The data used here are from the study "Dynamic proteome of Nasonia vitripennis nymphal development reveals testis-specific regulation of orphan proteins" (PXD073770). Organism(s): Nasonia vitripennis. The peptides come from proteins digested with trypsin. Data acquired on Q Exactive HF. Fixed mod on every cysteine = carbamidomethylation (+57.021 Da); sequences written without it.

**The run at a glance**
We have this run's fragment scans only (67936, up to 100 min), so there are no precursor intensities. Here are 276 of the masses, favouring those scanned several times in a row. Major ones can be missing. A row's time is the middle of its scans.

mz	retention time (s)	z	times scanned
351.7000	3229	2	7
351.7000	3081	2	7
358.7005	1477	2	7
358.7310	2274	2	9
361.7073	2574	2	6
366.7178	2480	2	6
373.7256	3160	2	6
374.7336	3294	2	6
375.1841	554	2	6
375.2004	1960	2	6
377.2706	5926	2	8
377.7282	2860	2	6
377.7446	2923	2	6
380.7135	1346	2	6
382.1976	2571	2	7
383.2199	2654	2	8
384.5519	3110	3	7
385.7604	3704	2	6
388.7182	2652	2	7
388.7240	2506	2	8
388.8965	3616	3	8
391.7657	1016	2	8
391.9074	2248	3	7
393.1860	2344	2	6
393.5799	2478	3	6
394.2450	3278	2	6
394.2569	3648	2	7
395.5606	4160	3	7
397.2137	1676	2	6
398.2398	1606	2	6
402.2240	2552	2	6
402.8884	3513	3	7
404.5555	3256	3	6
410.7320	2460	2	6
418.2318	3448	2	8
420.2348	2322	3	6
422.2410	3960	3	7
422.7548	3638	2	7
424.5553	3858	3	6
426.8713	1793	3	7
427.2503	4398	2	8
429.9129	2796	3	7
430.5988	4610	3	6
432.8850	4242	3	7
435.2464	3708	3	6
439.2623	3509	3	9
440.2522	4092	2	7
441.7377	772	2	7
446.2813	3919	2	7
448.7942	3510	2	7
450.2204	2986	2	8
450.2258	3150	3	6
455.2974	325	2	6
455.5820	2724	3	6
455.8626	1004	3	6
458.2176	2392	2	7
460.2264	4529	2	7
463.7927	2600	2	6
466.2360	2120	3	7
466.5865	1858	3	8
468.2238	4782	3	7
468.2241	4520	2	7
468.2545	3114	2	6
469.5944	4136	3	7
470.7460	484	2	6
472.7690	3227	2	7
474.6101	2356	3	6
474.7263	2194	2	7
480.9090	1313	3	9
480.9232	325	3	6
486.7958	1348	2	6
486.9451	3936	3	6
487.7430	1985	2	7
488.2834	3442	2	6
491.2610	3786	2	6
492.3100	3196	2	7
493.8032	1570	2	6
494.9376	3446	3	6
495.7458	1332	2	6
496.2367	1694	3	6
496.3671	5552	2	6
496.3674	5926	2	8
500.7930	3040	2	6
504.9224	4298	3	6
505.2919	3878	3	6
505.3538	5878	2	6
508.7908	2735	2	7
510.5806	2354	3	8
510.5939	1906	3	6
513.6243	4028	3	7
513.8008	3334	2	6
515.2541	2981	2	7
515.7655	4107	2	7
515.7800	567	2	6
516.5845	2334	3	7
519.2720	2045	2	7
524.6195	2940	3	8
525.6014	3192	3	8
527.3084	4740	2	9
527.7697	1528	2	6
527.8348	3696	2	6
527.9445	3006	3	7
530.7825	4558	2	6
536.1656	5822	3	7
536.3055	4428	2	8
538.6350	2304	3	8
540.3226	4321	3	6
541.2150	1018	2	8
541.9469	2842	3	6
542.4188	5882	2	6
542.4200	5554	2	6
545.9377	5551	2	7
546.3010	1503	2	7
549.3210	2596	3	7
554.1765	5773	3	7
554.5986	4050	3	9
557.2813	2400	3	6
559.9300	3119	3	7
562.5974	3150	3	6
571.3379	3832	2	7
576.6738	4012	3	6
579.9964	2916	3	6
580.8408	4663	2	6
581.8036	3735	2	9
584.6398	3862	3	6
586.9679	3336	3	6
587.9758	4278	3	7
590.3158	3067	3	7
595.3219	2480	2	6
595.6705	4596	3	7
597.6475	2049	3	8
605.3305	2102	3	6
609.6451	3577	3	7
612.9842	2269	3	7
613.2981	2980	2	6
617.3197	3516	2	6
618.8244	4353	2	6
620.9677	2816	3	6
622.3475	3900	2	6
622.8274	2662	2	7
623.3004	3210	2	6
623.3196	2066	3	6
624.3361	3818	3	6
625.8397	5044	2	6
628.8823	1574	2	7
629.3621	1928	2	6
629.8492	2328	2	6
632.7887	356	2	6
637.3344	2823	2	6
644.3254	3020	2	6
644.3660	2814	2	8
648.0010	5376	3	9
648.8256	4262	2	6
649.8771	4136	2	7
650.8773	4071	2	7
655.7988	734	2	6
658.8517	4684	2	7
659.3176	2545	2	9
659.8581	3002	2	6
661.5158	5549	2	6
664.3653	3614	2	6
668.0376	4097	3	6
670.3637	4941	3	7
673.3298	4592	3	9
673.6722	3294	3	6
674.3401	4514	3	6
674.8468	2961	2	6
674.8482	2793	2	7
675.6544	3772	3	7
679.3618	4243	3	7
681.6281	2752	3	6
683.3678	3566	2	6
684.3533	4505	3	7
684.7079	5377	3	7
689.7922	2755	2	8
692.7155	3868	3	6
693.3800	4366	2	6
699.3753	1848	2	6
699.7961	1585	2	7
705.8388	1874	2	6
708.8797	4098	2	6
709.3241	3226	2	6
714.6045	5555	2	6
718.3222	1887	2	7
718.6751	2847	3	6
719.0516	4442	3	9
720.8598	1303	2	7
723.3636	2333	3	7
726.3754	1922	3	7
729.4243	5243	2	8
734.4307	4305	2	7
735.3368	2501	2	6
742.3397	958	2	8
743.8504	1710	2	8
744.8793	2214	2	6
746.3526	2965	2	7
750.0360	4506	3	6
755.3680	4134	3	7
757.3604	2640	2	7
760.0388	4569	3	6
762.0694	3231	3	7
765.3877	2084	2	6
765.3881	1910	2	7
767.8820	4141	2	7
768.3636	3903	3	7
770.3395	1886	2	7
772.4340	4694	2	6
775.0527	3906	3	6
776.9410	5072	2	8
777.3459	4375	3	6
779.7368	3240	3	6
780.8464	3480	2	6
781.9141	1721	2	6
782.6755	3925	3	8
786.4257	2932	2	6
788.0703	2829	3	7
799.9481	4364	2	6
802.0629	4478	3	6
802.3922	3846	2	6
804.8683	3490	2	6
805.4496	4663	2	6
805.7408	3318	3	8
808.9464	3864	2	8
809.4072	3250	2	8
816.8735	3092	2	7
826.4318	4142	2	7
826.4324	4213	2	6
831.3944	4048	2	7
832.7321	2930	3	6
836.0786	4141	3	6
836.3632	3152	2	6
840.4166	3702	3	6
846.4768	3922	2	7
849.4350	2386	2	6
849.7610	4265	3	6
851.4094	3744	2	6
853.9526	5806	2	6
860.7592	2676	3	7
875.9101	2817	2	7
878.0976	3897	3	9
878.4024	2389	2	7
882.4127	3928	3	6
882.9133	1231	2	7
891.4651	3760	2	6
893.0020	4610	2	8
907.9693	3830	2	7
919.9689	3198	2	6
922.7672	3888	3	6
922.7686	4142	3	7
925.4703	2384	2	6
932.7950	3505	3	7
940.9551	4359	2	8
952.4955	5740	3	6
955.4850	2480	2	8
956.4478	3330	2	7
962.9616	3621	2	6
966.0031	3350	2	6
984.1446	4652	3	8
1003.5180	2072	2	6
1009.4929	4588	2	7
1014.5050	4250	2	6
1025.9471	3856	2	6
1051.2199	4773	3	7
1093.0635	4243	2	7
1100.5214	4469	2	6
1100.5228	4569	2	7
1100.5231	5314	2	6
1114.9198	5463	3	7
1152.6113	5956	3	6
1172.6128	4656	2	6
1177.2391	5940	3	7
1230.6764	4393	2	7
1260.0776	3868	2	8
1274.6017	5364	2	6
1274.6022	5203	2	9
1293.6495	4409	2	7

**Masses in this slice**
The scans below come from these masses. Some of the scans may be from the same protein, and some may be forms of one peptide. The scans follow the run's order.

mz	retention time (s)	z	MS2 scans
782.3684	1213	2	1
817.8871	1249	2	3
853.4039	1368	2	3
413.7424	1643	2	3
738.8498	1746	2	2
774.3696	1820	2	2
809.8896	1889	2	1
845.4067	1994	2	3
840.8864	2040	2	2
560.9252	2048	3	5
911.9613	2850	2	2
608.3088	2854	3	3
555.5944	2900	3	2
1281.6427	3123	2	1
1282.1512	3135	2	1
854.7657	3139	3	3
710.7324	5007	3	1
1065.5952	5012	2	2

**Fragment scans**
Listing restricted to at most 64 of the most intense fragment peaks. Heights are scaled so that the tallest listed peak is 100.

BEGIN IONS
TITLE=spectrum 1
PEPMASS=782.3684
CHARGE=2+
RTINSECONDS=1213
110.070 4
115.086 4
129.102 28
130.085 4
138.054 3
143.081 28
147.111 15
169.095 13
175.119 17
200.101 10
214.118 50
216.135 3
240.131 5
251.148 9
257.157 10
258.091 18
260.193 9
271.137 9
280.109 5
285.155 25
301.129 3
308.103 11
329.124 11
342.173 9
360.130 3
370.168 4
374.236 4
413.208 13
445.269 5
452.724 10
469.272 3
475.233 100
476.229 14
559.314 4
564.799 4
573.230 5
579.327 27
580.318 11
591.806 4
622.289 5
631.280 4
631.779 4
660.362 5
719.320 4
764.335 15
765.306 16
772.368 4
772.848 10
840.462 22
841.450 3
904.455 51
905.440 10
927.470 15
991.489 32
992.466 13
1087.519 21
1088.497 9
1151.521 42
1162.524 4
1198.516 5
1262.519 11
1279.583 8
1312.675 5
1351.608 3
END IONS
Ions assigned:
147.111 y1
260.193 y2
374.236 y3
445.269 y4
559.314 y5
660.362 y6
904.455 y8
452.724 y8 2+
991.489 y9
1151.521 y10
1279.583 y11
143.081 b2
214.118 b3
285.155 b4
413.208 b5
573.230 b6
129.102 y1-H2O
130.085 y1-NH3
1262.519 y11-NH3
631.280 y11-H2O 2+
631.779 y11-NH3 2+
115.086 a2
257.157 a4
271.137 int AAQ
342.173 int AAAQ
360.130 int AQC
Plausible peptides:
- AAAAQCSPM(ox)TNANIK - 0.98
Source protein: Cytochrome b-c1 complex subunit 2, mitochondrial (100124277, A0A7M6UFT2)

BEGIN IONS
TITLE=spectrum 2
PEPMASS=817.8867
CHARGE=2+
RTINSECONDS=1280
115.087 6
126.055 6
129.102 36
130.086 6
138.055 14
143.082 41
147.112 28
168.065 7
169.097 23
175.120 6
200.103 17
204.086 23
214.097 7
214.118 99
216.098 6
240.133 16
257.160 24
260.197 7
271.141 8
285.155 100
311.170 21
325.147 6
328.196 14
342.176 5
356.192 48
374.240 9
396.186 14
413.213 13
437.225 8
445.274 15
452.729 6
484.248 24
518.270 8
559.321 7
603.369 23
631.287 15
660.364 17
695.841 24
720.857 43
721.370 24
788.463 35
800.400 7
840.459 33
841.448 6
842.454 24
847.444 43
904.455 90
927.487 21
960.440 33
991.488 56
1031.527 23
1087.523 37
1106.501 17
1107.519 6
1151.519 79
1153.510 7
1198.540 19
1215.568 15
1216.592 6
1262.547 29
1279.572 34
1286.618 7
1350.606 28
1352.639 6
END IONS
Against scan 1, the neutral mass is about 71.04 Da heavier. Recurring here: that scan's y4, y5, y6, y8, y8 2+, y9, y10 and y11. Shifted by that mass: scan 1's b5 to 484.248 (b6 here).
Ions assigned:
147.112 y1
260.197 y2
374.240 y3
445.274 y4
559.321 y5
660.364 y6
904.455 y8
452.729 y8 2+
991.488 y9
1151.519 y10
1279.572 y11
1350.606 y12
143.082 b2
214.118 b3
285.155 b4
356.192 b5
484.248 b6
129.102 y1-H2O
130.086 y1-NH3
840.459 y8-CH4SO
927.487 y9-CH4SO
1087.523 y10-CH4SO
1262.547 y11-NH3
631.287 y11-H2O 2+
1286.618 y12-CH4SO
115.087 a2
257.160 a4
328.196 a5
200.103 int AQ
216.098 int TN
271.141 int AAQ
342.176 int AAAQ
413.213 int NANI
Plausible peptides:
- AAAAAQCSPM(ox)TNANIK - 0.98
Source protein: Cytochrome b-c1 complex subunit 2, mitochondrial (100124277, A0A7M6UFT2)

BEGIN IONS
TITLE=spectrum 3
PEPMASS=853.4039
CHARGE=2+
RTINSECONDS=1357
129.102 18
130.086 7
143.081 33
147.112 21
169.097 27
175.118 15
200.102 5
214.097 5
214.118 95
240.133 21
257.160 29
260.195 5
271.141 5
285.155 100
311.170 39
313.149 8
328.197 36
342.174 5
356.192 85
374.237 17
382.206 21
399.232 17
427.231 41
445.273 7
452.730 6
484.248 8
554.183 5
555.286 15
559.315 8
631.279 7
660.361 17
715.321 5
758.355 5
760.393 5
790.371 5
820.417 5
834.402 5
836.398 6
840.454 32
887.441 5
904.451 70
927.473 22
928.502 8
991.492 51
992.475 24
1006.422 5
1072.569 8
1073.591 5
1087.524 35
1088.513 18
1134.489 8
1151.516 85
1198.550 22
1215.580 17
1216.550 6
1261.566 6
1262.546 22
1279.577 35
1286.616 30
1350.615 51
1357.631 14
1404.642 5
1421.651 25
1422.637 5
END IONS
Against scan 2, the neutral mass is about 71.03 Da heavier. Shared peaks include scan 2's y5, y6, y8, y8 2+, y9, y10, y11 and y12. Shifted by that mass: that scan's b6 to 555.286 (b7 here).
Ions assigned:
147.112 y1
260.195 y2
374.237 y3
445.273 y4
559.315 y5
660.361 y6
904.451 y8
452.730 y8 2+
991.492 y9
1151.516 y10
1279.577 y11
1350.615 y12
1421.651 y13
143.081 b2
214.118 b3
285.155 b4
356.192 b5
427.231 b6
555.286 b7
715.321 b8
129.102 y1-H2O
130.086 y1-NH3
790.371 y7-NH3
840.454 y8-CH4SO
887.441 y8-NH3
1087.524 y10-CH4SO
1134.489 y10-NH3
1215.580 y11-CH4SO
1261.566 y11-H2O
1262.546 y11-NH3
631.279 y11-H2O 2+
1286.616 y12-CH4SO
1404.642 y13-NH3
257.160 a4
328.197 a5
399.232 a6
200.102 int AQ
271.141 int AAQ
342.174 int AAAQ
Plausible peptides:
- AAAAAAQCSPM(ox)TNANIK - 0.98
Source protein: Cytochrome b-c1 complex subunit 2, mitochondrial (100124277, A0A7M6UFT2)

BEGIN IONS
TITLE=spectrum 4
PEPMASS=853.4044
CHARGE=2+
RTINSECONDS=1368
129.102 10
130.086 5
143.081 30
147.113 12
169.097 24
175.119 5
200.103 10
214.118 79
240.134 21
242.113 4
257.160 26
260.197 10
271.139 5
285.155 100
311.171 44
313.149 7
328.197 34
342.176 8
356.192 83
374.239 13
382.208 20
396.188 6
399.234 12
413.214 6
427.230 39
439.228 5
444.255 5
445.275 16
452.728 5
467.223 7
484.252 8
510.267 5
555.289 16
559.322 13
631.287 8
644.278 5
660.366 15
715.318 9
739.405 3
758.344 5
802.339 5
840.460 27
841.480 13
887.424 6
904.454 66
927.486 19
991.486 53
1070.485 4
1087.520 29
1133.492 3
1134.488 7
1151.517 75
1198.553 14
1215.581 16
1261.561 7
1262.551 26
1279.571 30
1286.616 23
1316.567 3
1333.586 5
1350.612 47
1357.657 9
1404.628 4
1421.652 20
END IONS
Same precursor as scan 3 and at about the same time. Recurring here: that scan's y6, y8, y8 2+, y9, y10, y11, y12 and y13.
Ions assigned:
147.113 y1
260.197 y2
374.239 y3
445.275 y4
559.322 y5
660.366 y6
904.454 y8
452.728 y8 2+
991.486 y9
1151.517 y10
1279.571 y11
1350.612 y12
1421.652 y13
143.081 b2
214.118 b3
285.155 b4
356.192 b5
427.230 b6
555.289 b7
715.318 b8
129.102 y1-H2O
130.086 y1-NH3
840.460 y8-CH4SO
887.424 y8-NH3
927.486 y9-CH4SO
1087.520 y10-CH4SO
1134.488 y10-NH3
1215.581 y11-CH4SO
1261.561 y11-H2O
1262.551 y11-NH3
631.287 y11-H2O 2+
1286.616 y12-CH4SO
1333.586 y12-NH3
1357.657 y13-CH4SO
1404.628 y13-NH3
257.160 a4
328.197 a5
399.234 a6
200.103 int AQ
271.139 int AAQ
342.176 int AAAQ
413.214 int NANI
Plausible peptides:
- AAAAAAQCSPM(ox)TNANIK - 0.95
Source protein: Cytochrome b-c1 complex subunit 2, mitochondrial (100124277, A0A7M6UFT2)

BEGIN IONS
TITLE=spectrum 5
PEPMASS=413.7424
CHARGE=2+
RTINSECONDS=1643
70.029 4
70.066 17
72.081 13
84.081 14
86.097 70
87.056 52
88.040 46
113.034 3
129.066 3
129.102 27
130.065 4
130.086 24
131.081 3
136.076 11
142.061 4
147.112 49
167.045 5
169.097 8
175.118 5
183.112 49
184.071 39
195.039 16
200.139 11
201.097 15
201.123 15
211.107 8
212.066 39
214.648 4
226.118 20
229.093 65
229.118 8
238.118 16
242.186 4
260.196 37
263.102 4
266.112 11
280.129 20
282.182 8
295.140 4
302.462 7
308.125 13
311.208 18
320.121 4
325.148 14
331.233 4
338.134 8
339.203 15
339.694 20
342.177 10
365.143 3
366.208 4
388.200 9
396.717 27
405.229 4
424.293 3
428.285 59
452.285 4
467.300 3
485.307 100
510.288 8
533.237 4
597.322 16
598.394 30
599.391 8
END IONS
Ions assigned:
147.112 y1
260.196 y2
331.233 y3
428.285 y4
214.648 y4 2+
485.307 y5
598.394 y6
229.093 b2
342.177 b3
129.102 y1-H2O
130.086 y1-NH3
242.186 y2-H2O
212.066 b2-NH3
325.148 b3-NH3
87.056 a1
201.097 a2
405.229 parent-NH3 2+
169.097 int PA
226.118 int GPA
282.182 int PAL
339.203 int LGPA
70.066 immonium P
84.081 immonium K-NH3
86.097 immonium L/I
Plausible peptides:
- NNLGPALK - 0.99
Source protein: Cytochrome b-c1 complex subunit 2, mitochondrial (100124277, A0A7M6UFT2)

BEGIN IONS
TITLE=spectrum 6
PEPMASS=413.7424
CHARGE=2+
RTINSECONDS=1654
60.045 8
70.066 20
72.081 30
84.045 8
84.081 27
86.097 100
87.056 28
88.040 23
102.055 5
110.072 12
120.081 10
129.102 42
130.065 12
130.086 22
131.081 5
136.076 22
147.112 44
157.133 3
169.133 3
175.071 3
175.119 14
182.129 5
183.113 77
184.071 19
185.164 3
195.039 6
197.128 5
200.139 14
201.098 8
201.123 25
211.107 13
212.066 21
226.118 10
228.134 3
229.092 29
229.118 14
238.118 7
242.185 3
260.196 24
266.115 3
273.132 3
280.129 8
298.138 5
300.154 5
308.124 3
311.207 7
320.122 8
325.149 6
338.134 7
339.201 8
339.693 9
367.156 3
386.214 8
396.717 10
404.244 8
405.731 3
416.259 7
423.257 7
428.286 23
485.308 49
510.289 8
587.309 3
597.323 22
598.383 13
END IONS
The same precursor as scan 5 and at about the same time. Recurring here: that scan's b2, y1, y2, y4 and y5.
Ions assigned:
147.112 y1
260.196 y2
428.286 y4
485.308 y5
229.092 b2
129.102 y1-H2O
130.086 y1-NH3
242.185 y2-H2O
212.066 b2-NH3
325.149 b3-NH3
87.056 a1
201.098 a2
200.139 int NL-CO
226.118 int GPA
228.134 int NL
339.201 int LGPA
70.066 immonium P
84.081 immonium K-NH3
86.097 immonium L/I
Plausible peptides:
- NNLGPALK - 0.99
Source protein: Cytochrome b-c1 complex subunit 2, mitochondrial (100124277, A0A7M6UFT2)

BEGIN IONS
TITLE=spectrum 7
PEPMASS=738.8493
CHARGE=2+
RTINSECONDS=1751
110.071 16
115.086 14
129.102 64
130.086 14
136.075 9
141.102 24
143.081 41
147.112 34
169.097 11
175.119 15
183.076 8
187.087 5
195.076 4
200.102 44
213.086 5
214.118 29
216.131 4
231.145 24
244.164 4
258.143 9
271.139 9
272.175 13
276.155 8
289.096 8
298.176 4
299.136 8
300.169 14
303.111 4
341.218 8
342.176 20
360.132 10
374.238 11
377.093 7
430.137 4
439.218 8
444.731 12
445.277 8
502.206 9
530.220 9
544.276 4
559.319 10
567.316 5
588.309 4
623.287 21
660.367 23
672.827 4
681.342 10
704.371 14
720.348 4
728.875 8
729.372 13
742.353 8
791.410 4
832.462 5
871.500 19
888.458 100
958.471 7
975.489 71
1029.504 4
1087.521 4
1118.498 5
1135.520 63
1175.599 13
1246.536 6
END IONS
Against scan 1, the neutral mass is about 87.04 Da lighter. Shared peaks include that scan's b2, b3, y1, y3, y4, y5 and y6.
Ions assigned:
147.112 y1
374.238 y3
445.277 y4
559.319 y5
660.367 y6
791.410 y7
888.458 y8
444.731 y8 2+
975.489 y9
1135.520 y10
143.081 b2
214.118 b3
342.176 b4
502.206 b5
129.102 y1-H2O
130.086 y1-NH3
958.471 y9-NH3
1118.498 y10-NH3
623.287 y11-H2O 2+
115.086 a2
200.102 int AQ
271.139 int AAQ
289.096 int QC
360.132 int AQC
Plausible peptides:
- AAAQCSPMTNANIK - 0.99
Source protein: Cytochrome b-c1 complex subunit 2, mitochondrial (100124277, A0A7M6UFT2)

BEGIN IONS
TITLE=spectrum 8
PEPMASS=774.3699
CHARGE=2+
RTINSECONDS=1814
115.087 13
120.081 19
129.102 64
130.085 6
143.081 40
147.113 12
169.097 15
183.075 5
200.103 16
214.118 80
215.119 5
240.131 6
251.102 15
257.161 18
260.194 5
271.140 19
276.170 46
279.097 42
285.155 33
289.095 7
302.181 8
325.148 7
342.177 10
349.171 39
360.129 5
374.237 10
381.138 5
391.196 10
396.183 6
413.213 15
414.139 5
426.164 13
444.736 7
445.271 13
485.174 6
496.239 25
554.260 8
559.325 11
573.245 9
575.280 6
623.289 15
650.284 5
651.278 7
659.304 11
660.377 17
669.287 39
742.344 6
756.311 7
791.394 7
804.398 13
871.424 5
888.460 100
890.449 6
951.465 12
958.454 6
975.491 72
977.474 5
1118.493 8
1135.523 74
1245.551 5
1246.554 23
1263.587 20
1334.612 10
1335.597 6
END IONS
Relative to scan 1, the neutral mass is about 16.00 Da lighter. The peaks in common include that scan's b4, b5, y1, y2, y3, y4, y5 and y6. Moved by the same mass, divided by the ion's charge: that scan's y8 to 888.460, y8 2+ to 444.736, y9 to 975.491, y10 to 1135.523, y11 to 1263.587.
Ions assigned:
147.113 y1
260.194 y2
374.237 y3
445.271 y4
559.325 y5
660.377 y6
791.394 y7
888.460 y8
444.736 y8 2+
975.491 y9
1135.523 y10
1263.587 y11
1334.612 y12
143.081 b2
214.118 b3
285.155 b4
413.213 b5
573.245 b6
129.102 y1-H2O
130.085 y1-NH3
871.424 y8-NH3
958.454 y9-NH3
1118.493 y10-NH3
1245.551 y11-H2O
1246.554 y11-NH3
623.289 y11-H2O 2+
659.304 y12-NH3 2+
396.183 b5-NH3
115.087 a2
257.161 a4
200.103 int AQ
271.140 int AAQ
289.095 int QC
342.177 int AAAQ
215.119 b3 iso1
Plausible peptides:
- AAAAQCSPMTNANIK - 0.99
Source protein: Cytochrome b-c1 complex subunit 2, mitochondrial (100124277, A0A7M6UFT2)

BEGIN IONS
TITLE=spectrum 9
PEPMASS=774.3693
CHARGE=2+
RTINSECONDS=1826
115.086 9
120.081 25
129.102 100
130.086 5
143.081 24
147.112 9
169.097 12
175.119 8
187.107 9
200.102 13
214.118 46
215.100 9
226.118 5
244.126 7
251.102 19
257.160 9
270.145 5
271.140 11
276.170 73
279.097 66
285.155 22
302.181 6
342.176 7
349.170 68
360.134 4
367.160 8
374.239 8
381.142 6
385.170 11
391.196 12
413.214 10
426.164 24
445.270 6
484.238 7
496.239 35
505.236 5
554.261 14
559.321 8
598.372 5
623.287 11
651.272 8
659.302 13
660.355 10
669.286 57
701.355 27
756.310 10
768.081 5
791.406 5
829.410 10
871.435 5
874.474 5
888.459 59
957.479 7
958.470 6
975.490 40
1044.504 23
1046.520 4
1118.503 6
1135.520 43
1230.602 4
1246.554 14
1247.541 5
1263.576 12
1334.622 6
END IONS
The same precursor as scan 8 and at about the same time. The peaks in common include scan 8's y3, y5, y7, y8, y9, y10, y11 and y12.
Ions assigned:
147.112 y1
374.239 y3
559.321 y5
791.406 y7
888.459 y8
975.490 y9
1135.520 y10
1263.576 y11
1334.622 y12
143.081 b2
214.118 b3
285.155 b4
413.214 b5
129.102 y1-H2O
130.086 y1-NH3
871.435 y8-NH3
957.479 y9-H2O
958.470 y9-NH3
1118.503 y10-NH3
1246.554 y11-NH3
623.287 y11-H2O 2+
659.302 y12-NH3 2+
115.086 a2
257.160 a4
271.140 int AAQ
342.176 int AAAQ
360.134 int AQC
Plausible peptides:
- AAAAQCSPMTNANIK - 0.99
Source protein: Cytochrome b-c1 complex subunit 2, mitochondrial (100124277, A0A7M6UFT2)

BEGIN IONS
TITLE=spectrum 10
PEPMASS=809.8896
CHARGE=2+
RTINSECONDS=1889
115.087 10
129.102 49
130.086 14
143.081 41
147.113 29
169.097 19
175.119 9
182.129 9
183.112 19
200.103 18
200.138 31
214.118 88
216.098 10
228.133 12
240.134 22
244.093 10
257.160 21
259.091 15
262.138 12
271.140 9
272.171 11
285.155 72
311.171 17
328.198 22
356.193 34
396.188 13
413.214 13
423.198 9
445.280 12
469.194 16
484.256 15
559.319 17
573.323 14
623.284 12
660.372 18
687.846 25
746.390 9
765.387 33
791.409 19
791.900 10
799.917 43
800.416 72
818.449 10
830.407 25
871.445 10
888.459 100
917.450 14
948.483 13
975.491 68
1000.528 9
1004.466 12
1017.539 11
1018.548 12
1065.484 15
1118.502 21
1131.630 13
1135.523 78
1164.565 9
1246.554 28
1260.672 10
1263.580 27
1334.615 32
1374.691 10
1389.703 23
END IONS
Against scan 2, this peptide measures about 15.99 Da lighter. Recurring here: scan 2's b2, b3, b4, b5, y1, y4, y5 and y6. Shifted by that mass: that scan's y8 to 888.459, y9 to 975.491, y10 to 1135.523, y11 to 1263.580, y12 to 1334.615.
Ions assigned:
147.113 y1
445.280 y4
559.319 y5
660.372 y6
791.409 y7
888.459 y8
975.491 y9
1135.523 y10
1263.580 y11
1334.615 y12
143.081 b2
214.118 b3
285.155 b4
356.193 b5
129.102 y1-H2O
130.086 y1-NH3
1118.502 y10-NH3
1246.554 y11-NH3
623.284 y11-H2O 2+
115.087 a2
257.160 a4
328.198 a5
200.103 int AQ
200.138 int NI-CO
216.098 int TN
228.133 int NI
271.140 int AAQ
413.214 int NANI
Plausible peptides:
- AAAAAQCSPMTNANIK - 0.99
Source protein: Cytochrome b-c1 complex subunit 2, mitochondrial (100124277, A0A7M6UFT2)

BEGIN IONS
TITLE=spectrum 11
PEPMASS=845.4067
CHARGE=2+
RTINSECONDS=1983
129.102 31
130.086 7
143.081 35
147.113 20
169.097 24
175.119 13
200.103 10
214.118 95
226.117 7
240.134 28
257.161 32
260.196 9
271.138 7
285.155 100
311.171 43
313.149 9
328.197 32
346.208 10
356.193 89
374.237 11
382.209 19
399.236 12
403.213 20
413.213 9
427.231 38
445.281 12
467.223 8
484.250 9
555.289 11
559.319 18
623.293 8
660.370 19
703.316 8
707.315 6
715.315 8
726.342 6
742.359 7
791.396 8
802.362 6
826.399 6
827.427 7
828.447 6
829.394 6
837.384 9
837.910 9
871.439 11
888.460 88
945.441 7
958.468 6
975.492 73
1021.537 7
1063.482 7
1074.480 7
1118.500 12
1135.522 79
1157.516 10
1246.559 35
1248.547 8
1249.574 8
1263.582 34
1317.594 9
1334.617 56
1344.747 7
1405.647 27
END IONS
Against scan 3, this peptide measures about 15.99 Da lighter. The peaks in common include that scan's b7, b8, y1, y2, y3, y4, y5 and y6. Moved by the same mass: that scan's y8 to 888.460, y9 to 975.492, y10 to 1135.522, y11 to 1263.582, y12 to 1334.617.
Ions assigned:
147.113 y1
260.196 y2
374.237 y3
445.281 y4
559.319 y5
660.370 y6
888.460 y8
975.492 y9
1135.522 y10
1263.582 y11
1334.617 y12
1405.647 y13
143.081 b2
214.118 b3
285.155 b4
356.193 b5
427.231 b6
555.289 b7
715.315 b8
129.102 y1-H2O
130.086 y1-NH3
871.439 y8-NH3
958.468 y9-NH3
1118.500 y10-NH3
1246.559 y11-NH3
623.293 y11-H2O 2+
1317.594 y12-NH3
257.161 a4
328.197 a5
399.236 a6
200.103 int AQ
271.138 int AAQ
413.213 int NANI
Plausible peptides:
- AAAAAAQCSPMTNANIK - 0.99
Source protein: Cytochrome b-c1 complex subunit 2, mitochondrial (100124277, A0A7M6UFT2)

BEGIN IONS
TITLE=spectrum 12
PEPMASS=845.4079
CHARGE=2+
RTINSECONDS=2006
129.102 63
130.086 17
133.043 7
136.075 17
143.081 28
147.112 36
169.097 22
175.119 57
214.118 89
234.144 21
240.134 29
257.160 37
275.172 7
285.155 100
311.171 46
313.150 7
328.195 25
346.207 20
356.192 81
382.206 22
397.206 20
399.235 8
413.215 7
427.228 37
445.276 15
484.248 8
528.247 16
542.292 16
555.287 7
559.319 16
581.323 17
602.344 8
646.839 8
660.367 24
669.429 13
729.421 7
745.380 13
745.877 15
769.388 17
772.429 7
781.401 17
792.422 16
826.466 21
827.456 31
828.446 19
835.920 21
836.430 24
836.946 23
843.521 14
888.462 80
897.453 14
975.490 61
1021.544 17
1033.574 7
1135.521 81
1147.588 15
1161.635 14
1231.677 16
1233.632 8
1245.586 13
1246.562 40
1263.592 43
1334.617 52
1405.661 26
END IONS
Same precursor as scan 11 and at about the same time. Recurring here: scan 11's y4, y5, y6, y8, y9, y10, y12 and y13.
Ions assigned:
147.112 y1
445.276 y4
559.319 y5
660.367 y6
888.462 y8
975.490 y9
1135.521 y10
1334.617 y12
1405.661 y13
143.081 b2
214.118 b3
285.155 b4
356.192 b5
427.228 b6
555.287 b7
129.102 y1-H2O
130.086 y1-NH3
542.292 y5-NH3
1246.562 y11-NH3
257.160 a4
328.195 a5
399.235 a6
413.215 int NANI
133.043 immonium C(cam)
Plausible peptides:
- AAAAAAQCSPMTNANIK - 0.99
Source protein: Cytochrome b-c1 complex subunit 2, mitochondrial (100124277, A0A7M6UFT2)

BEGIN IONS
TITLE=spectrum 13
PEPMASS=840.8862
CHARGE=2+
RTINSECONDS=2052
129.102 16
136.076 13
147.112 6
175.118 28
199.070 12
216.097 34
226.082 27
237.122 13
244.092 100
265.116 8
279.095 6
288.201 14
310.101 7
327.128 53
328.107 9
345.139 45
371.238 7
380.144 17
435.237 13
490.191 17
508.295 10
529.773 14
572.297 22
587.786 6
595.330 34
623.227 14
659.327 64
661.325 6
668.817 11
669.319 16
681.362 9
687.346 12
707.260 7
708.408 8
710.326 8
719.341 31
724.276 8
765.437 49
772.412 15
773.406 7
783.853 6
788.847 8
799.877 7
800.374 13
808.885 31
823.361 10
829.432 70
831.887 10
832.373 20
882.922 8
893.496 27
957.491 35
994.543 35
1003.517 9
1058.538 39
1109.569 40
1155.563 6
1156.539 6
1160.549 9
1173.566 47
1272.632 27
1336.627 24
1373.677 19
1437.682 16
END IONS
Ions assigned:
175.118 y1
288.201 y2
435.237 y3
572.297 y4
659.327 y5
772.412 y6
829.432 y7
957.491 y8
1058.538 y9
529.773 y9 2+
1173.566 y10
1336.627 y11
668.817 y11 2+
1437.682 y12
719.341 y12 2+
244.092 b2
345.139 b3
623.227 b5
724.276 b6
371.238 y3-CH4SO
508.295 y4-CH4SO
595.330 y5-CH4SO
765.437 y7-CH4SO
893.496 y8-CH4SO
994.543 y9-CH4SO
1109.569 y10-CH4SO
1155.563 y10-H2O
1156.539 y10-NH3
1272.632 y11-CH4SO
1373.677 y12-CH4SO
687.346 y12-CH4SO 2+
226.082 b2-H2O
327.128 b3-H2O
490.191 b4-H2O
216.097 a2
808.885 parent-CH4SO 2+
832.373 parent-NH3 2+
237.122 int TY-CO
265.116 int TY
279.095 int YD
380.144 int TYD
136.076 immonium Y
669.319 y11 2+ iso1
Plausible peptides:
- NETYDTQGISHM(ox)LR - 0.99
Source protein: Cytochrome b-c1 complex subunit 2, mitochondrial (100124277, A0A7M6UFT2)

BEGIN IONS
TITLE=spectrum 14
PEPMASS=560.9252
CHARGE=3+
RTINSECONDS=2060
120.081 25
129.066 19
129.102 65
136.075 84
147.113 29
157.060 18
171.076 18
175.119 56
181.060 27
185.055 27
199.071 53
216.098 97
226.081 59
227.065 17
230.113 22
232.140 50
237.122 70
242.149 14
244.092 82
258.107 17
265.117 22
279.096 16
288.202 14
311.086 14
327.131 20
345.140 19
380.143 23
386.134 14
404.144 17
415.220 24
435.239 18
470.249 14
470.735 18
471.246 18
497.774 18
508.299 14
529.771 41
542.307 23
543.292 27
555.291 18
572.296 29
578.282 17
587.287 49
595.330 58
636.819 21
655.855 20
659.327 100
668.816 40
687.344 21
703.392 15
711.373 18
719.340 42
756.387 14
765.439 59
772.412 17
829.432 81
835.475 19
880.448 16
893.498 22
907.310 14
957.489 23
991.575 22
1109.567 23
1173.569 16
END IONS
Same neutral mass as scan 13, at another charge and at about the same time. The peaks in common include that scan's y5, y6, y7, y8, y9 2+, y10, y11 2+ and y12 2+.
Ions assigned:
175.119 y1
288.202 y2
435.239 y3
572.296 y4
659.327 y5
772.412 y6
829.432 y7
415.220 y7 2+
957.489 y8
529.771 y9 2+
1173.569 y10
587.287 y10 2+
668.816 y11 2+
719.340 y12 2+
244.092 b2
345.140 b3
508.299 y4-CH4SO
595.330 y5-CH4SO
765.439 y7-CH4SO
893.498 y8-CH4SO
470.249 y8-H2O 2+
470.735 y8-NH3 2+
497.774 y9-CH4SO 2+
1109.567 y10-CH4SO
555.291 y10-CH4SO 2+
578.282 y10-H2O 2+
636.819 y11-CH4SO 2+
687.344 y12-CH4SO 2+
226.081 b2-H2O
227.065 b2-NH3
327.131 b3-H2O
216.098 a2
230.113 int TQ
237.122 int TY-CO
265.117 int TY
279.096 int YD
380.143 int TYD
136.075 immonium Y
Plausible peptides:
- NETYDTQGISHM(ox)LR - 0.99
Source protein: Cytochrome b-c1 complex subunit 2, mitochondrial (100124277, A0A7M6UFT2)

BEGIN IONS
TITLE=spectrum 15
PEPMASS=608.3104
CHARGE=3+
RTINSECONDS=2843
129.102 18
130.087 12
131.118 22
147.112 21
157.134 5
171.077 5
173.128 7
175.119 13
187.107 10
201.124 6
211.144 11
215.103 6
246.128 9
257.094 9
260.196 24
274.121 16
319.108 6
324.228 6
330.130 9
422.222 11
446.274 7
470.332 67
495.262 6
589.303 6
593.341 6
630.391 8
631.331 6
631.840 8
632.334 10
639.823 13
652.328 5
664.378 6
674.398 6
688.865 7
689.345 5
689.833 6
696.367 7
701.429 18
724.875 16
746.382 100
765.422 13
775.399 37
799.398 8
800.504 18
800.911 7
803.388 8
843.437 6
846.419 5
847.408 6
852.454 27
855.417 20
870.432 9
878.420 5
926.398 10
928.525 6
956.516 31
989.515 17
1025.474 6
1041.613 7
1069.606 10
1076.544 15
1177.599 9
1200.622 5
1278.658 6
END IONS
Ions assigned:
175.119 y1
446.274 y4
593.341 y5
664.378 y6
765.422 y7
852.454 y8
989.515 y9
495.262 y9 2+
1076.544 y10
1177.599 y11
589.303 y11 2+
1278.658 y12
639.823 y12 2+
696.367 y13 2+
724.875 y14 2+
775.399 y15 2+
855.417 y16 2+
274.121 b2
846.419 y16-H2O 2+
246.128 a2
319.108 int CTG
Plausible peptides:
- ICTGLTTSHSTAFGITR - 0.99
Source protein: Cytochrome b-c1 complex subunit 2, mitochondrial (100124277, A0A7M6UFT2)

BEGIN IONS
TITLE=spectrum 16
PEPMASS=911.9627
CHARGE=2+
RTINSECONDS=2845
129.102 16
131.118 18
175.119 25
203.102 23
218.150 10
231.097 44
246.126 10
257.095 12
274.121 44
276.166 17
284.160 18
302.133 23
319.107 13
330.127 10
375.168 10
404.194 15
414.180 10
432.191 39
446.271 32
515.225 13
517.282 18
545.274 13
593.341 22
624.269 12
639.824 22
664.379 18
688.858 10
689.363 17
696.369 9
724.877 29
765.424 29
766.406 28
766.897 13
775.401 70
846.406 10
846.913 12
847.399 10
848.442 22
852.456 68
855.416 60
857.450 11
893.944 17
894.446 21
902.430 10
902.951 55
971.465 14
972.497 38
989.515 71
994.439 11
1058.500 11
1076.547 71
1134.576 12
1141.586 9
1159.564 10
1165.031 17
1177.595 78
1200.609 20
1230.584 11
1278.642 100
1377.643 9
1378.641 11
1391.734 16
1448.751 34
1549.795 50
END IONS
Same neutral mass as scan 15, at another charge and at about the same time. Shared peaks include that scan's y10, y11, y12, y12 2+, y13 2+, y14 2+, y15 2+ and y16 2+.
Ions assigned:
175.119 y1
276.166 y2
446.271 y4
593.341 y5
664.379 y6
765.424 y7
852.456 y8
989.515 y9
1076.547 y10
1177.595 y11
1278.642 y12
639.824 y12 2+
1391.734 y13
696.369 y13 2+
1448.751 y14
724.877 y14 2+
1549.795 y15
775.401 y15 2+
855.416 y16 2+
274.121 b2
375.168 b3
432.191 b4
545.274 b5
971.465 b9
1058.500 b10
1230.584 b12
1377.643 b13
972.497 y9-NH3
846.406 y16-H2O 2+
414.180 b4-H2O
246.126 a2
404.194 a4
517.282 a5
902.951 parent-H2O 2+
203.102 int TT
319.107 int CTG
846.913 y16-H2O 2+ iso1
1378.641 b13 iso1
Plausible peptides:
- ICTGLTTSHSTAFGITR - 0.99
Source protein: Cytochrome b-c1 complex subunit 2, mitochondrial (100124277, A0A7M6UFT2)

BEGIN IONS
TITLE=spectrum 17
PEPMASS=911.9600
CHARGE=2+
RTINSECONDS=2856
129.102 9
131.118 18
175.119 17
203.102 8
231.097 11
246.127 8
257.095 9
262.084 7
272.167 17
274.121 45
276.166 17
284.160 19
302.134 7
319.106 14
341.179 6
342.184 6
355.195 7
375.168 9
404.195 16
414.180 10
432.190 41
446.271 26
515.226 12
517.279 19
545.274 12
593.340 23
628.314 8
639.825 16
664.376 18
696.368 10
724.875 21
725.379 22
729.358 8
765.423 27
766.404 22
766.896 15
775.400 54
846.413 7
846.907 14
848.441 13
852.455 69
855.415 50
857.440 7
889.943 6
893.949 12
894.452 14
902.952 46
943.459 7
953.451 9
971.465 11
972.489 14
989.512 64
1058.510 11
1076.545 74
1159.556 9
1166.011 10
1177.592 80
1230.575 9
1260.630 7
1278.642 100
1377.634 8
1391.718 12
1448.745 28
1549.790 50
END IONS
The same neutral mass as scan 15, in a different charge state and at about the same time. The peaks in common include that scan's y10, y11, y12, y12 2+, y13 2+, y14 2+, y15 2+ and y16 2+.
Ions assigned:
175.119 y1
276.166 y2
446.271 y4
593.340 y5
664.376 y6
765.423 y7
852.455 y8
989.512 y9
1076.545 y10
1177.592 y11
1278.642 y12
639.825 y12 2+
1391.718 y13
696.368 y13 2+
1448.745 y14
724.875 y14 2+
1549.790 y15
775.400 y15 2+
855.415 y16 2+
274.121 b2
375.168 b3
432.190 b4
545.274 b5
971.465 b9
1230.575 b12
1377.634 b13
972.489 y9-NH3
1260.630 y12-H2O
846.413 y16-H2O 2+
846.907 y16-NH3 2+
414.180 b4-H2O
628.314 b6-H2O
729.358 b7-H2O
953.451 b9-H2O
246.127 a2
404.195 a4
517.279 a5
943.459 a9
902.952 parent-H2O 2+
203.102 int TT
262.084 int CT
319.106 int CTG
725.379 y14 2+ iso1
Plausible peptides:
- ICTGLTTSHSTAFGITR - 0.99
Source protein: Cytochrome b-c1 complex subunit 2, mitochondrial (100124277, A0A7M6UFT2)

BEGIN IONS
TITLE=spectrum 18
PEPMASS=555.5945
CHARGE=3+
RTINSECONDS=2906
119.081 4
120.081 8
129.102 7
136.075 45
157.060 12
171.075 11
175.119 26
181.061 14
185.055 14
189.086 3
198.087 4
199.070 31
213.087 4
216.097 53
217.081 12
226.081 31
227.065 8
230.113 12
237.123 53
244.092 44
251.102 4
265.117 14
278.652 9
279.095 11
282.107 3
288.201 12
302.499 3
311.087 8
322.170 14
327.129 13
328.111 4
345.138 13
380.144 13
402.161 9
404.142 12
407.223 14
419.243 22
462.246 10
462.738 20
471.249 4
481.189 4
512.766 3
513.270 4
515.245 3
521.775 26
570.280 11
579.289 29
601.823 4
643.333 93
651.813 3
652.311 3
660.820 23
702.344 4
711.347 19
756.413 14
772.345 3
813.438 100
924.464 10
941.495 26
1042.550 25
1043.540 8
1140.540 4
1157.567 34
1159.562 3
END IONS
Against scan 14, this peptide measures about 15.99 Da lighter. The peaks in common include scan 14's b2, b3, y1 and y2. Shifted by that mass, divided by the ion's charge: that scan's y3 to 419.243, y5 to 643.333, y6 to 756.413, y7 to 813.438, y7 2+ to 407.223.
Ions assigned:
175.119 y1
288.201 y2
419.243 y3
278.652 y4 2+
643.333 y5
322.170 y5 2+
756.413 y6
813.438 y7
407.223 y7 2+
941.495 y8
471.249 y8 2+
1042.550 y9
521.775 y9 2+
1157.567 y10
579.289 y10 2+
660.820 y11 2+
711.347 y12 2+
244.092 b2
345.138 b3
924.464 y8-NH3
462.246 y8-H2O 2+
462.738 y8-NH3 2+
512.766 y9-H2O 2+
1140.540 y10-NH3
570.280 y10-H2O 2+
651.813 y11-H2O 2+
652.311 y11-NH3 2+
702.344 y12-H2O 2+
226.081 b2-H2O
227.065 b2-NH3
327.129 b3-H2O
328.111 b3-NH3
216.097 a2
189.086 int DT-CO
199.070 int DT-H2O
217.081 int DT
230.113 int TQ
237.123 int TY-CO
251.102 int YD-CO
265.117 int TY
279.095 int YD
380.144 int TYD
402.161 int DTQG
481.189 int TYDT
136.075 immonium Y
513.270 y9-H2O 2+ iso1
Plausible peptides:
- NETYDTQGISHMLR - 0.99
Source protein: Cytochrome b-c1 complex subunit 2, mitochondrial (100124277, A0A7M6UFT2)

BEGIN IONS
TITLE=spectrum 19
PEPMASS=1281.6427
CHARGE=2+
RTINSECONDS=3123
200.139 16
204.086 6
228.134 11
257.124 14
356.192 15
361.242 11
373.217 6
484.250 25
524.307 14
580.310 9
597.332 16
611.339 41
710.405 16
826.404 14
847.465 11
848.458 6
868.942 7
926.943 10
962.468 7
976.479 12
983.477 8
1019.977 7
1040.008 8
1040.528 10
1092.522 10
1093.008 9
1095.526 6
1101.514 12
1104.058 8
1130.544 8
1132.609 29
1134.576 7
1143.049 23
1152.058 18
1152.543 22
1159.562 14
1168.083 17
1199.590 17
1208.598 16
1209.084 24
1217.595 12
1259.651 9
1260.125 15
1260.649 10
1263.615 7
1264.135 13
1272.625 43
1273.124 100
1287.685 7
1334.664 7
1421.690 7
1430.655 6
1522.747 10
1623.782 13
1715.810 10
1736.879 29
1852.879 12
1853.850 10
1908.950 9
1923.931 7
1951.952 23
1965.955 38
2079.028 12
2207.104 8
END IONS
Ions assigned:
361.242 y3
524.307 y4
611.339 y5
710.405 y6
847.465 y7
1132.609 y9
1334.664 y11
1421.690 y12
1522.747 y13
1623.782 y14
1736.879 y15
868.942 y15 2+
1908.950 y17
1965.955 y18
983.477 y18 2+
2079.028 y19
1040.008 y19 2+
2207.104 y20
1104.058 y20 2+
1168.083 y21 2+
228.134 b2
356.192 b3
484.250 b4
597.332 b5
826.404 b8
1040.528 b10
1430.655 b14
1715.810 b16
1852.879 b17
926.943 b17 2+
1951.952 b18
976.479 b18 2+
1019.977 b19 2+
1101.514 b20 2+
1152.058 b21 2+
1208.598 b22 2+
1095.526 y20-NH3 2+
1159.562 y21-NH3 2+
580.310 b5-NH3
1092.522 b20-H2O 2+
1093.008 b20-NH3 2+
1143.049 b21-H2O 2+
1199.590 b22-H2O 2+
200.139 a2
1272.625 parent-H2O 2+
1273.124 parent-NH3 2+
257.124 int QQ
Plausible peptides:
- NIQQLGGDLTTSSDREHVSYTLK - 0.99
Source protein: Cytochrome b-c1 complex subunit 2, mitochondrial (100124277, A0A7M6UFT2)

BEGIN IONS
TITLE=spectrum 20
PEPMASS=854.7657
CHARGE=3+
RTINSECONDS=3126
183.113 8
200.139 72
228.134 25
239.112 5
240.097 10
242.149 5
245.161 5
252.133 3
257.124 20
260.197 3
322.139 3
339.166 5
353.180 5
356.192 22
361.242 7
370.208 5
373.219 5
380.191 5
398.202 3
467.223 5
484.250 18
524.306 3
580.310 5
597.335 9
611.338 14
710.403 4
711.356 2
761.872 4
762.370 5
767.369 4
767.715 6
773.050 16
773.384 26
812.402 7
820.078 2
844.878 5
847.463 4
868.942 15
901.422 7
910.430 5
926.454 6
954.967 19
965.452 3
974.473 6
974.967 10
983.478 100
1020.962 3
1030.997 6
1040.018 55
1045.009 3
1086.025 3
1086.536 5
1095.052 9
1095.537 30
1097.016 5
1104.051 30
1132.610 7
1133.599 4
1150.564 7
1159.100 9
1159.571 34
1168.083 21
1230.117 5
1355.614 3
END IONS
The same neutral mass as scan 19, in a different charge state and at about the same time. Shared peaks include that scan's y6, y7, y9, y15 2+, y18 2+, y19 2+, y20 2+ and y21 2+.
Ions assigned:
260.197 y2
361.242 y3
524.306 y4
611.338 y5
710.403 y6
847.463 y7
1132.610 y9
711.356 y12 2+
761.872 y13 2+
812.402 y14 2+
868.942 y15 2+
926.454 y16 2+
954.967 y17 2+
983.478 y18 2+
1040.018 y19 2+
1104.051 y20 2+
1168.083 y21 2+
228.134 b2
356.192 b3
484.250 b4
597.335 b5
974.473 y18-H2O 2+
974.967 y18-NH3 2+
1095.052 y20-H2O 2+
1095.537 y20-NH3 2+
1159.571 y21-NH3 2+
339.166 b3-NH3
467.223 b4-NH3
580.310 b5-NH3
200.139 a2
242.149 int IQ
257.124 int QQ
370.208 int IQQ
762.370 y13 2+ iso1
Plausible peptides:
- NIQQLGGDLTTSSDREHVSYTLK - 0.99
Source protein: Cytochrome b-c1 complex subunit 2, mitochondrial (100124277, A0A7M6UFT2)

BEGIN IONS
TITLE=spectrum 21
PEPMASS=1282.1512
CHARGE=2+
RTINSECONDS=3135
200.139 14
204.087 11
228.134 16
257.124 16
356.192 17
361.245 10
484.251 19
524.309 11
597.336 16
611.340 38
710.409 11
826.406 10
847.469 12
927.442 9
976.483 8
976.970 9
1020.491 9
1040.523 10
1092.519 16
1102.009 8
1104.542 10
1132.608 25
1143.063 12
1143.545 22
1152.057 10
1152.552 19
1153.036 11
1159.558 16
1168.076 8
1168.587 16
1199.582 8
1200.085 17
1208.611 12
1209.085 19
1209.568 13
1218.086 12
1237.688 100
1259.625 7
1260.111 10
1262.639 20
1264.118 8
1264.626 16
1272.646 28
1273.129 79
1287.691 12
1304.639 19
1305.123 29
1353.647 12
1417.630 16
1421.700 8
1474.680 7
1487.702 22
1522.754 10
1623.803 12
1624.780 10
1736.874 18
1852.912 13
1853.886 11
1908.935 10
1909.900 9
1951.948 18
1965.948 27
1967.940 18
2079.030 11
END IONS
Ions assigned:
361.245 y3
524.309 y4
611.340 y5
710.409 y6
847.469 y7
1132.608 y9
1421.700 y12
1522.754 y13
1623.803 y14
1736.874 y15
1908.935 y17
1965.948 y18
2079.030 y19
1168.076 y21 2+
228.134 b2
356.192 b3
484.251 b4
597.336 b5
826.406 b8
1040.523 b10
1951.948 b18
976.483 b18 2+
1152.057 b21 2+
1159.558 y21-NH3 2+
1092.519 b20-H2O 2+
1143.545 b21-NH3 2+
1199.582 b22-H2O 2+
1200.085 b22-NH3 2+
200.139 a2
1272.646 parent-H2O 2+
1273.129 parent-NH3 2+
257.124 int QQ
1152.552 b21 2+ iso1
1168.587 y21 2+ iso1
Plausible peptides:
- NIQQLGGDLTTSSDREHVSYTLK isolated at M+1 - 0.99
Source protein: Cytochrome b-c1 complex subunit 2, mitochondrial (100124277, A0A7M6UFT2)

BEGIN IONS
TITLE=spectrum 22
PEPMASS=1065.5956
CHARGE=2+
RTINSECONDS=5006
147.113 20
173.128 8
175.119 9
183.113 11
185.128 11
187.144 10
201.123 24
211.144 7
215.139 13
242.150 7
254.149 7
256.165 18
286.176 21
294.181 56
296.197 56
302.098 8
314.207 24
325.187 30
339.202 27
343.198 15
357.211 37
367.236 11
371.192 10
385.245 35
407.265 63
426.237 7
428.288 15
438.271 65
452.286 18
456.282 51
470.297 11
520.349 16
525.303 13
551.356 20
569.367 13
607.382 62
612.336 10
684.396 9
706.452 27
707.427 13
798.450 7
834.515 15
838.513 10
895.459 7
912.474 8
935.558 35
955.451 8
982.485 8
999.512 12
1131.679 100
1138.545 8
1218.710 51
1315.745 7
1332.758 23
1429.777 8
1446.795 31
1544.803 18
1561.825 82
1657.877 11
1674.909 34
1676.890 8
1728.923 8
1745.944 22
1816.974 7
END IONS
Ions assigned:
147.113 y1
294.181 y2
407.265 y3
520.349 y4
607.382 y5
706.452 y6
834.515 y7
935.558 y8
1131.679 y10
1218.710 y11
1332.758 y12
1446.795 y13
1561.825 y14
1674.909 y15
1745.944 y16
1816.974 y17
201.123 b2
314.207 b3
385.245 b4
456.282 b5
569.367 b6
684.396 b7
912.474 b9
999.512 b10
1429.777 y13-NH3
1544.803 y14-NH3
1657.877 y15-NH3
1728.923 y16-NH3
183.113 b2-H2O
296.197 b3-H2O
367.236 b4-H2O
438.271 b5-H2O
551.356 b6-H2O
895.459 b9-NH3
982.485 b10-NH3
173.128 a2
428.288 a5
185.128 int IA
187.144 int TI-CO
215.139 int TI
256.165 int IAA
286.176 int TIA
357.211 int TIAA
371.192 int AAID
426.237 int PVTQ
525.303 int PVTQV
612.336 int PVTQVS
Plausible peptides:
- VTIAAIDNNSPVTQVSIIFK - 0.99
Source protein: Cytochrome b-c1 complex subunit 2, mitochondrial (100124277, A0A7M6UFT2)

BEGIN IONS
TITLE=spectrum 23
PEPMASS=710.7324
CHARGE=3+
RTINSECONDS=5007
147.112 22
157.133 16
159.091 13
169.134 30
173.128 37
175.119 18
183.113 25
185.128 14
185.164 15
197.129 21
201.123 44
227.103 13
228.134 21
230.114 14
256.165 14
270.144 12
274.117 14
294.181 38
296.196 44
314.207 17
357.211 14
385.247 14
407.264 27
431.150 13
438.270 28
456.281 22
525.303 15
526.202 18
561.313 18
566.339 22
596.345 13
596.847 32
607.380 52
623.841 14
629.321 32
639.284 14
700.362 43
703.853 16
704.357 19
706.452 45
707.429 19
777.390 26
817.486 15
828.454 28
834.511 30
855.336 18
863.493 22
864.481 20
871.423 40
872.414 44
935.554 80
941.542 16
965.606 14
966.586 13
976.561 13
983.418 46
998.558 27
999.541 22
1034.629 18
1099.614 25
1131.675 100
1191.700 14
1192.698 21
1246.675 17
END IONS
The same neutral mass as scan 22, at another charge and at about the same time. The peaks in common include that scan's y1, y2, y3, y5, y6, y7, y8 and y10.
Ions assigned:
147.112 y1
294.181 y2
407.264 y3
607.380 y5
706.452 y6
834.511 y7
935.554 y8
1034.629 y9
1131.675 y10
566.339 y10 2+
201.123 b2
314.207 b3
385.247 b4
456.281 b5
817.486 y7-NH3
183.113 b2-H2O
296.196 b3-H2O
438.270 b5-H2O
173.128 a2
157.133 int IA-CO
169.134 int PV-CO
185.128 int IA
197.129 int PV
228.134 int QV
230.114 int TQ
256.165 int IAA
357.211 int TIAA
431.150 int DNNS
525.303 int PVTQV
Plausible peptides:
- VTIAAIDNNSPVTQVSIIFK - 0.99
Source protein: Cytochrome b-c1 complex subunit 2, mitochondrial (100124277, A0A7M6UFT2)

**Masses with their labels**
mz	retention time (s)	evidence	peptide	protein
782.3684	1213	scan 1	AAAAQCSPM(ox)TNANIK	Cytochrome b-c1 complex subunit 2, mitochondrial (A0A7M6UFT2)
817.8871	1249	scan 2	AAAAAQCSPM(ox)TNANIK	Cytochrome b-c1 complex subunit 2, mitochondrial (A0A7M6UFT2)
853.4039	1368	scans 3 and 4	AAAAAAQCSPM(ox)TNANIK	Cytochrome b-c1 complex subunit 2, mitochondrial (A0A7M6UFT2)
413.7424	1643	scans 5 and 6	NNLGPALK	Cytochrome b-c1 complex subunit 2, mitochondrial (A0A7M6UFT2)
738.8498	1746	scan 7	AAAQCSPMTNANIK	Cytochrome b-c1 complex subunit 2, mitochondrial (A0A7M6UFT2)
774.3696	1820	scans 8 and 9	AAAAQCSPMTNANIK	Cytochrome b-c1 complex subunit 2, mitochondrial (A0A7M6UFT2)
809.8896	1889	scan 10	AAAAAQCSPMTNANIK	Cytochrome b-c1 complex subunit 2, mitochondrial (A0A7M6UFT2)
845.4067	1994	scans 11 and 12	AAAAAAQCSPMTNANIK	Cytochrome b-c1 complex subunit 2, mitochondrial (A0A7M6UFT2)
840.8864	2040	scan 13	NETYDTQGISHM(ox)LR	Cytochrome b-c1 complex subunit 2, mitochondrial (A0A7M6UFT2)
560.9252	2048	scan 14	NETYDTQGISHM(ox)LR	Cytochrome b-c1 complex subunit 2, mitochondrial (A0A7M6UFT2)
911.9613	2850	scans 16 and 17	ICTGLTTSHSTAFGITR	Cytochrome b-c1 complex subunit 2, mitochondrial (A0A7M6UFT2)
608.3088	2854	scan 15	ICTGLTTSHSTAFGITR	Cytochrome b-c1 complex subunit 2, mitochondrial (A0A7M6UFT2)
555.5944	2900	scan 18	NETYDTQGISHMLR	Cytochrome b-c1 complex subunit 2, mitochondrial (A0A7M6UFT2)
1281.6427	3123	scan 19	NIQQLGGDLTTSSDREHVSYTLK	Cytochrome b-c1 complex subunit 2, mitochondrial (A0A7M6UFT2)
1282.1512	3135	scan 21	NIQQLGGDLTTSSDREHVSYTLK isolated at M+1	Cytochrome b-c1 complex subunit 2, mitochondrial (A0A7M6UFT2)
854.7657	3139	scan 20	NIQQLGGDLTTSSDREHVSYTLK	Cytochrome b-c1 complex subunit 2, mitochondrial (A0A7M6UFT2)
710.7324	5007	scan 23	VTIAAIDNNSPVTQVSIIFK	Cytochrome b-c1 complex subunit 2, mitochondrial (A0A7M6UFT2)
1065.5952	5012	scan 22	VTIAAIDNNSPVTQVSIIFK	Cytochrome b-c1 complex subunit 2, mitochondrial (A0A7M6UFT2)

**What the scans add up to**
- Scans 1, 2, 3, 4, 5, 6, 7, 8, 9, 10, 11, 12, 13, 14, 15, 16, 17, 18, 19, 20, 21, 22 and 23: 9 peptides of Cytochrome b-c1 complex subunit 2, mitochondrial (100124277, A0A7M6UFT2). These scans cover residues 20-36, 42-61, 66-119 and 123-130 of its 441 residues.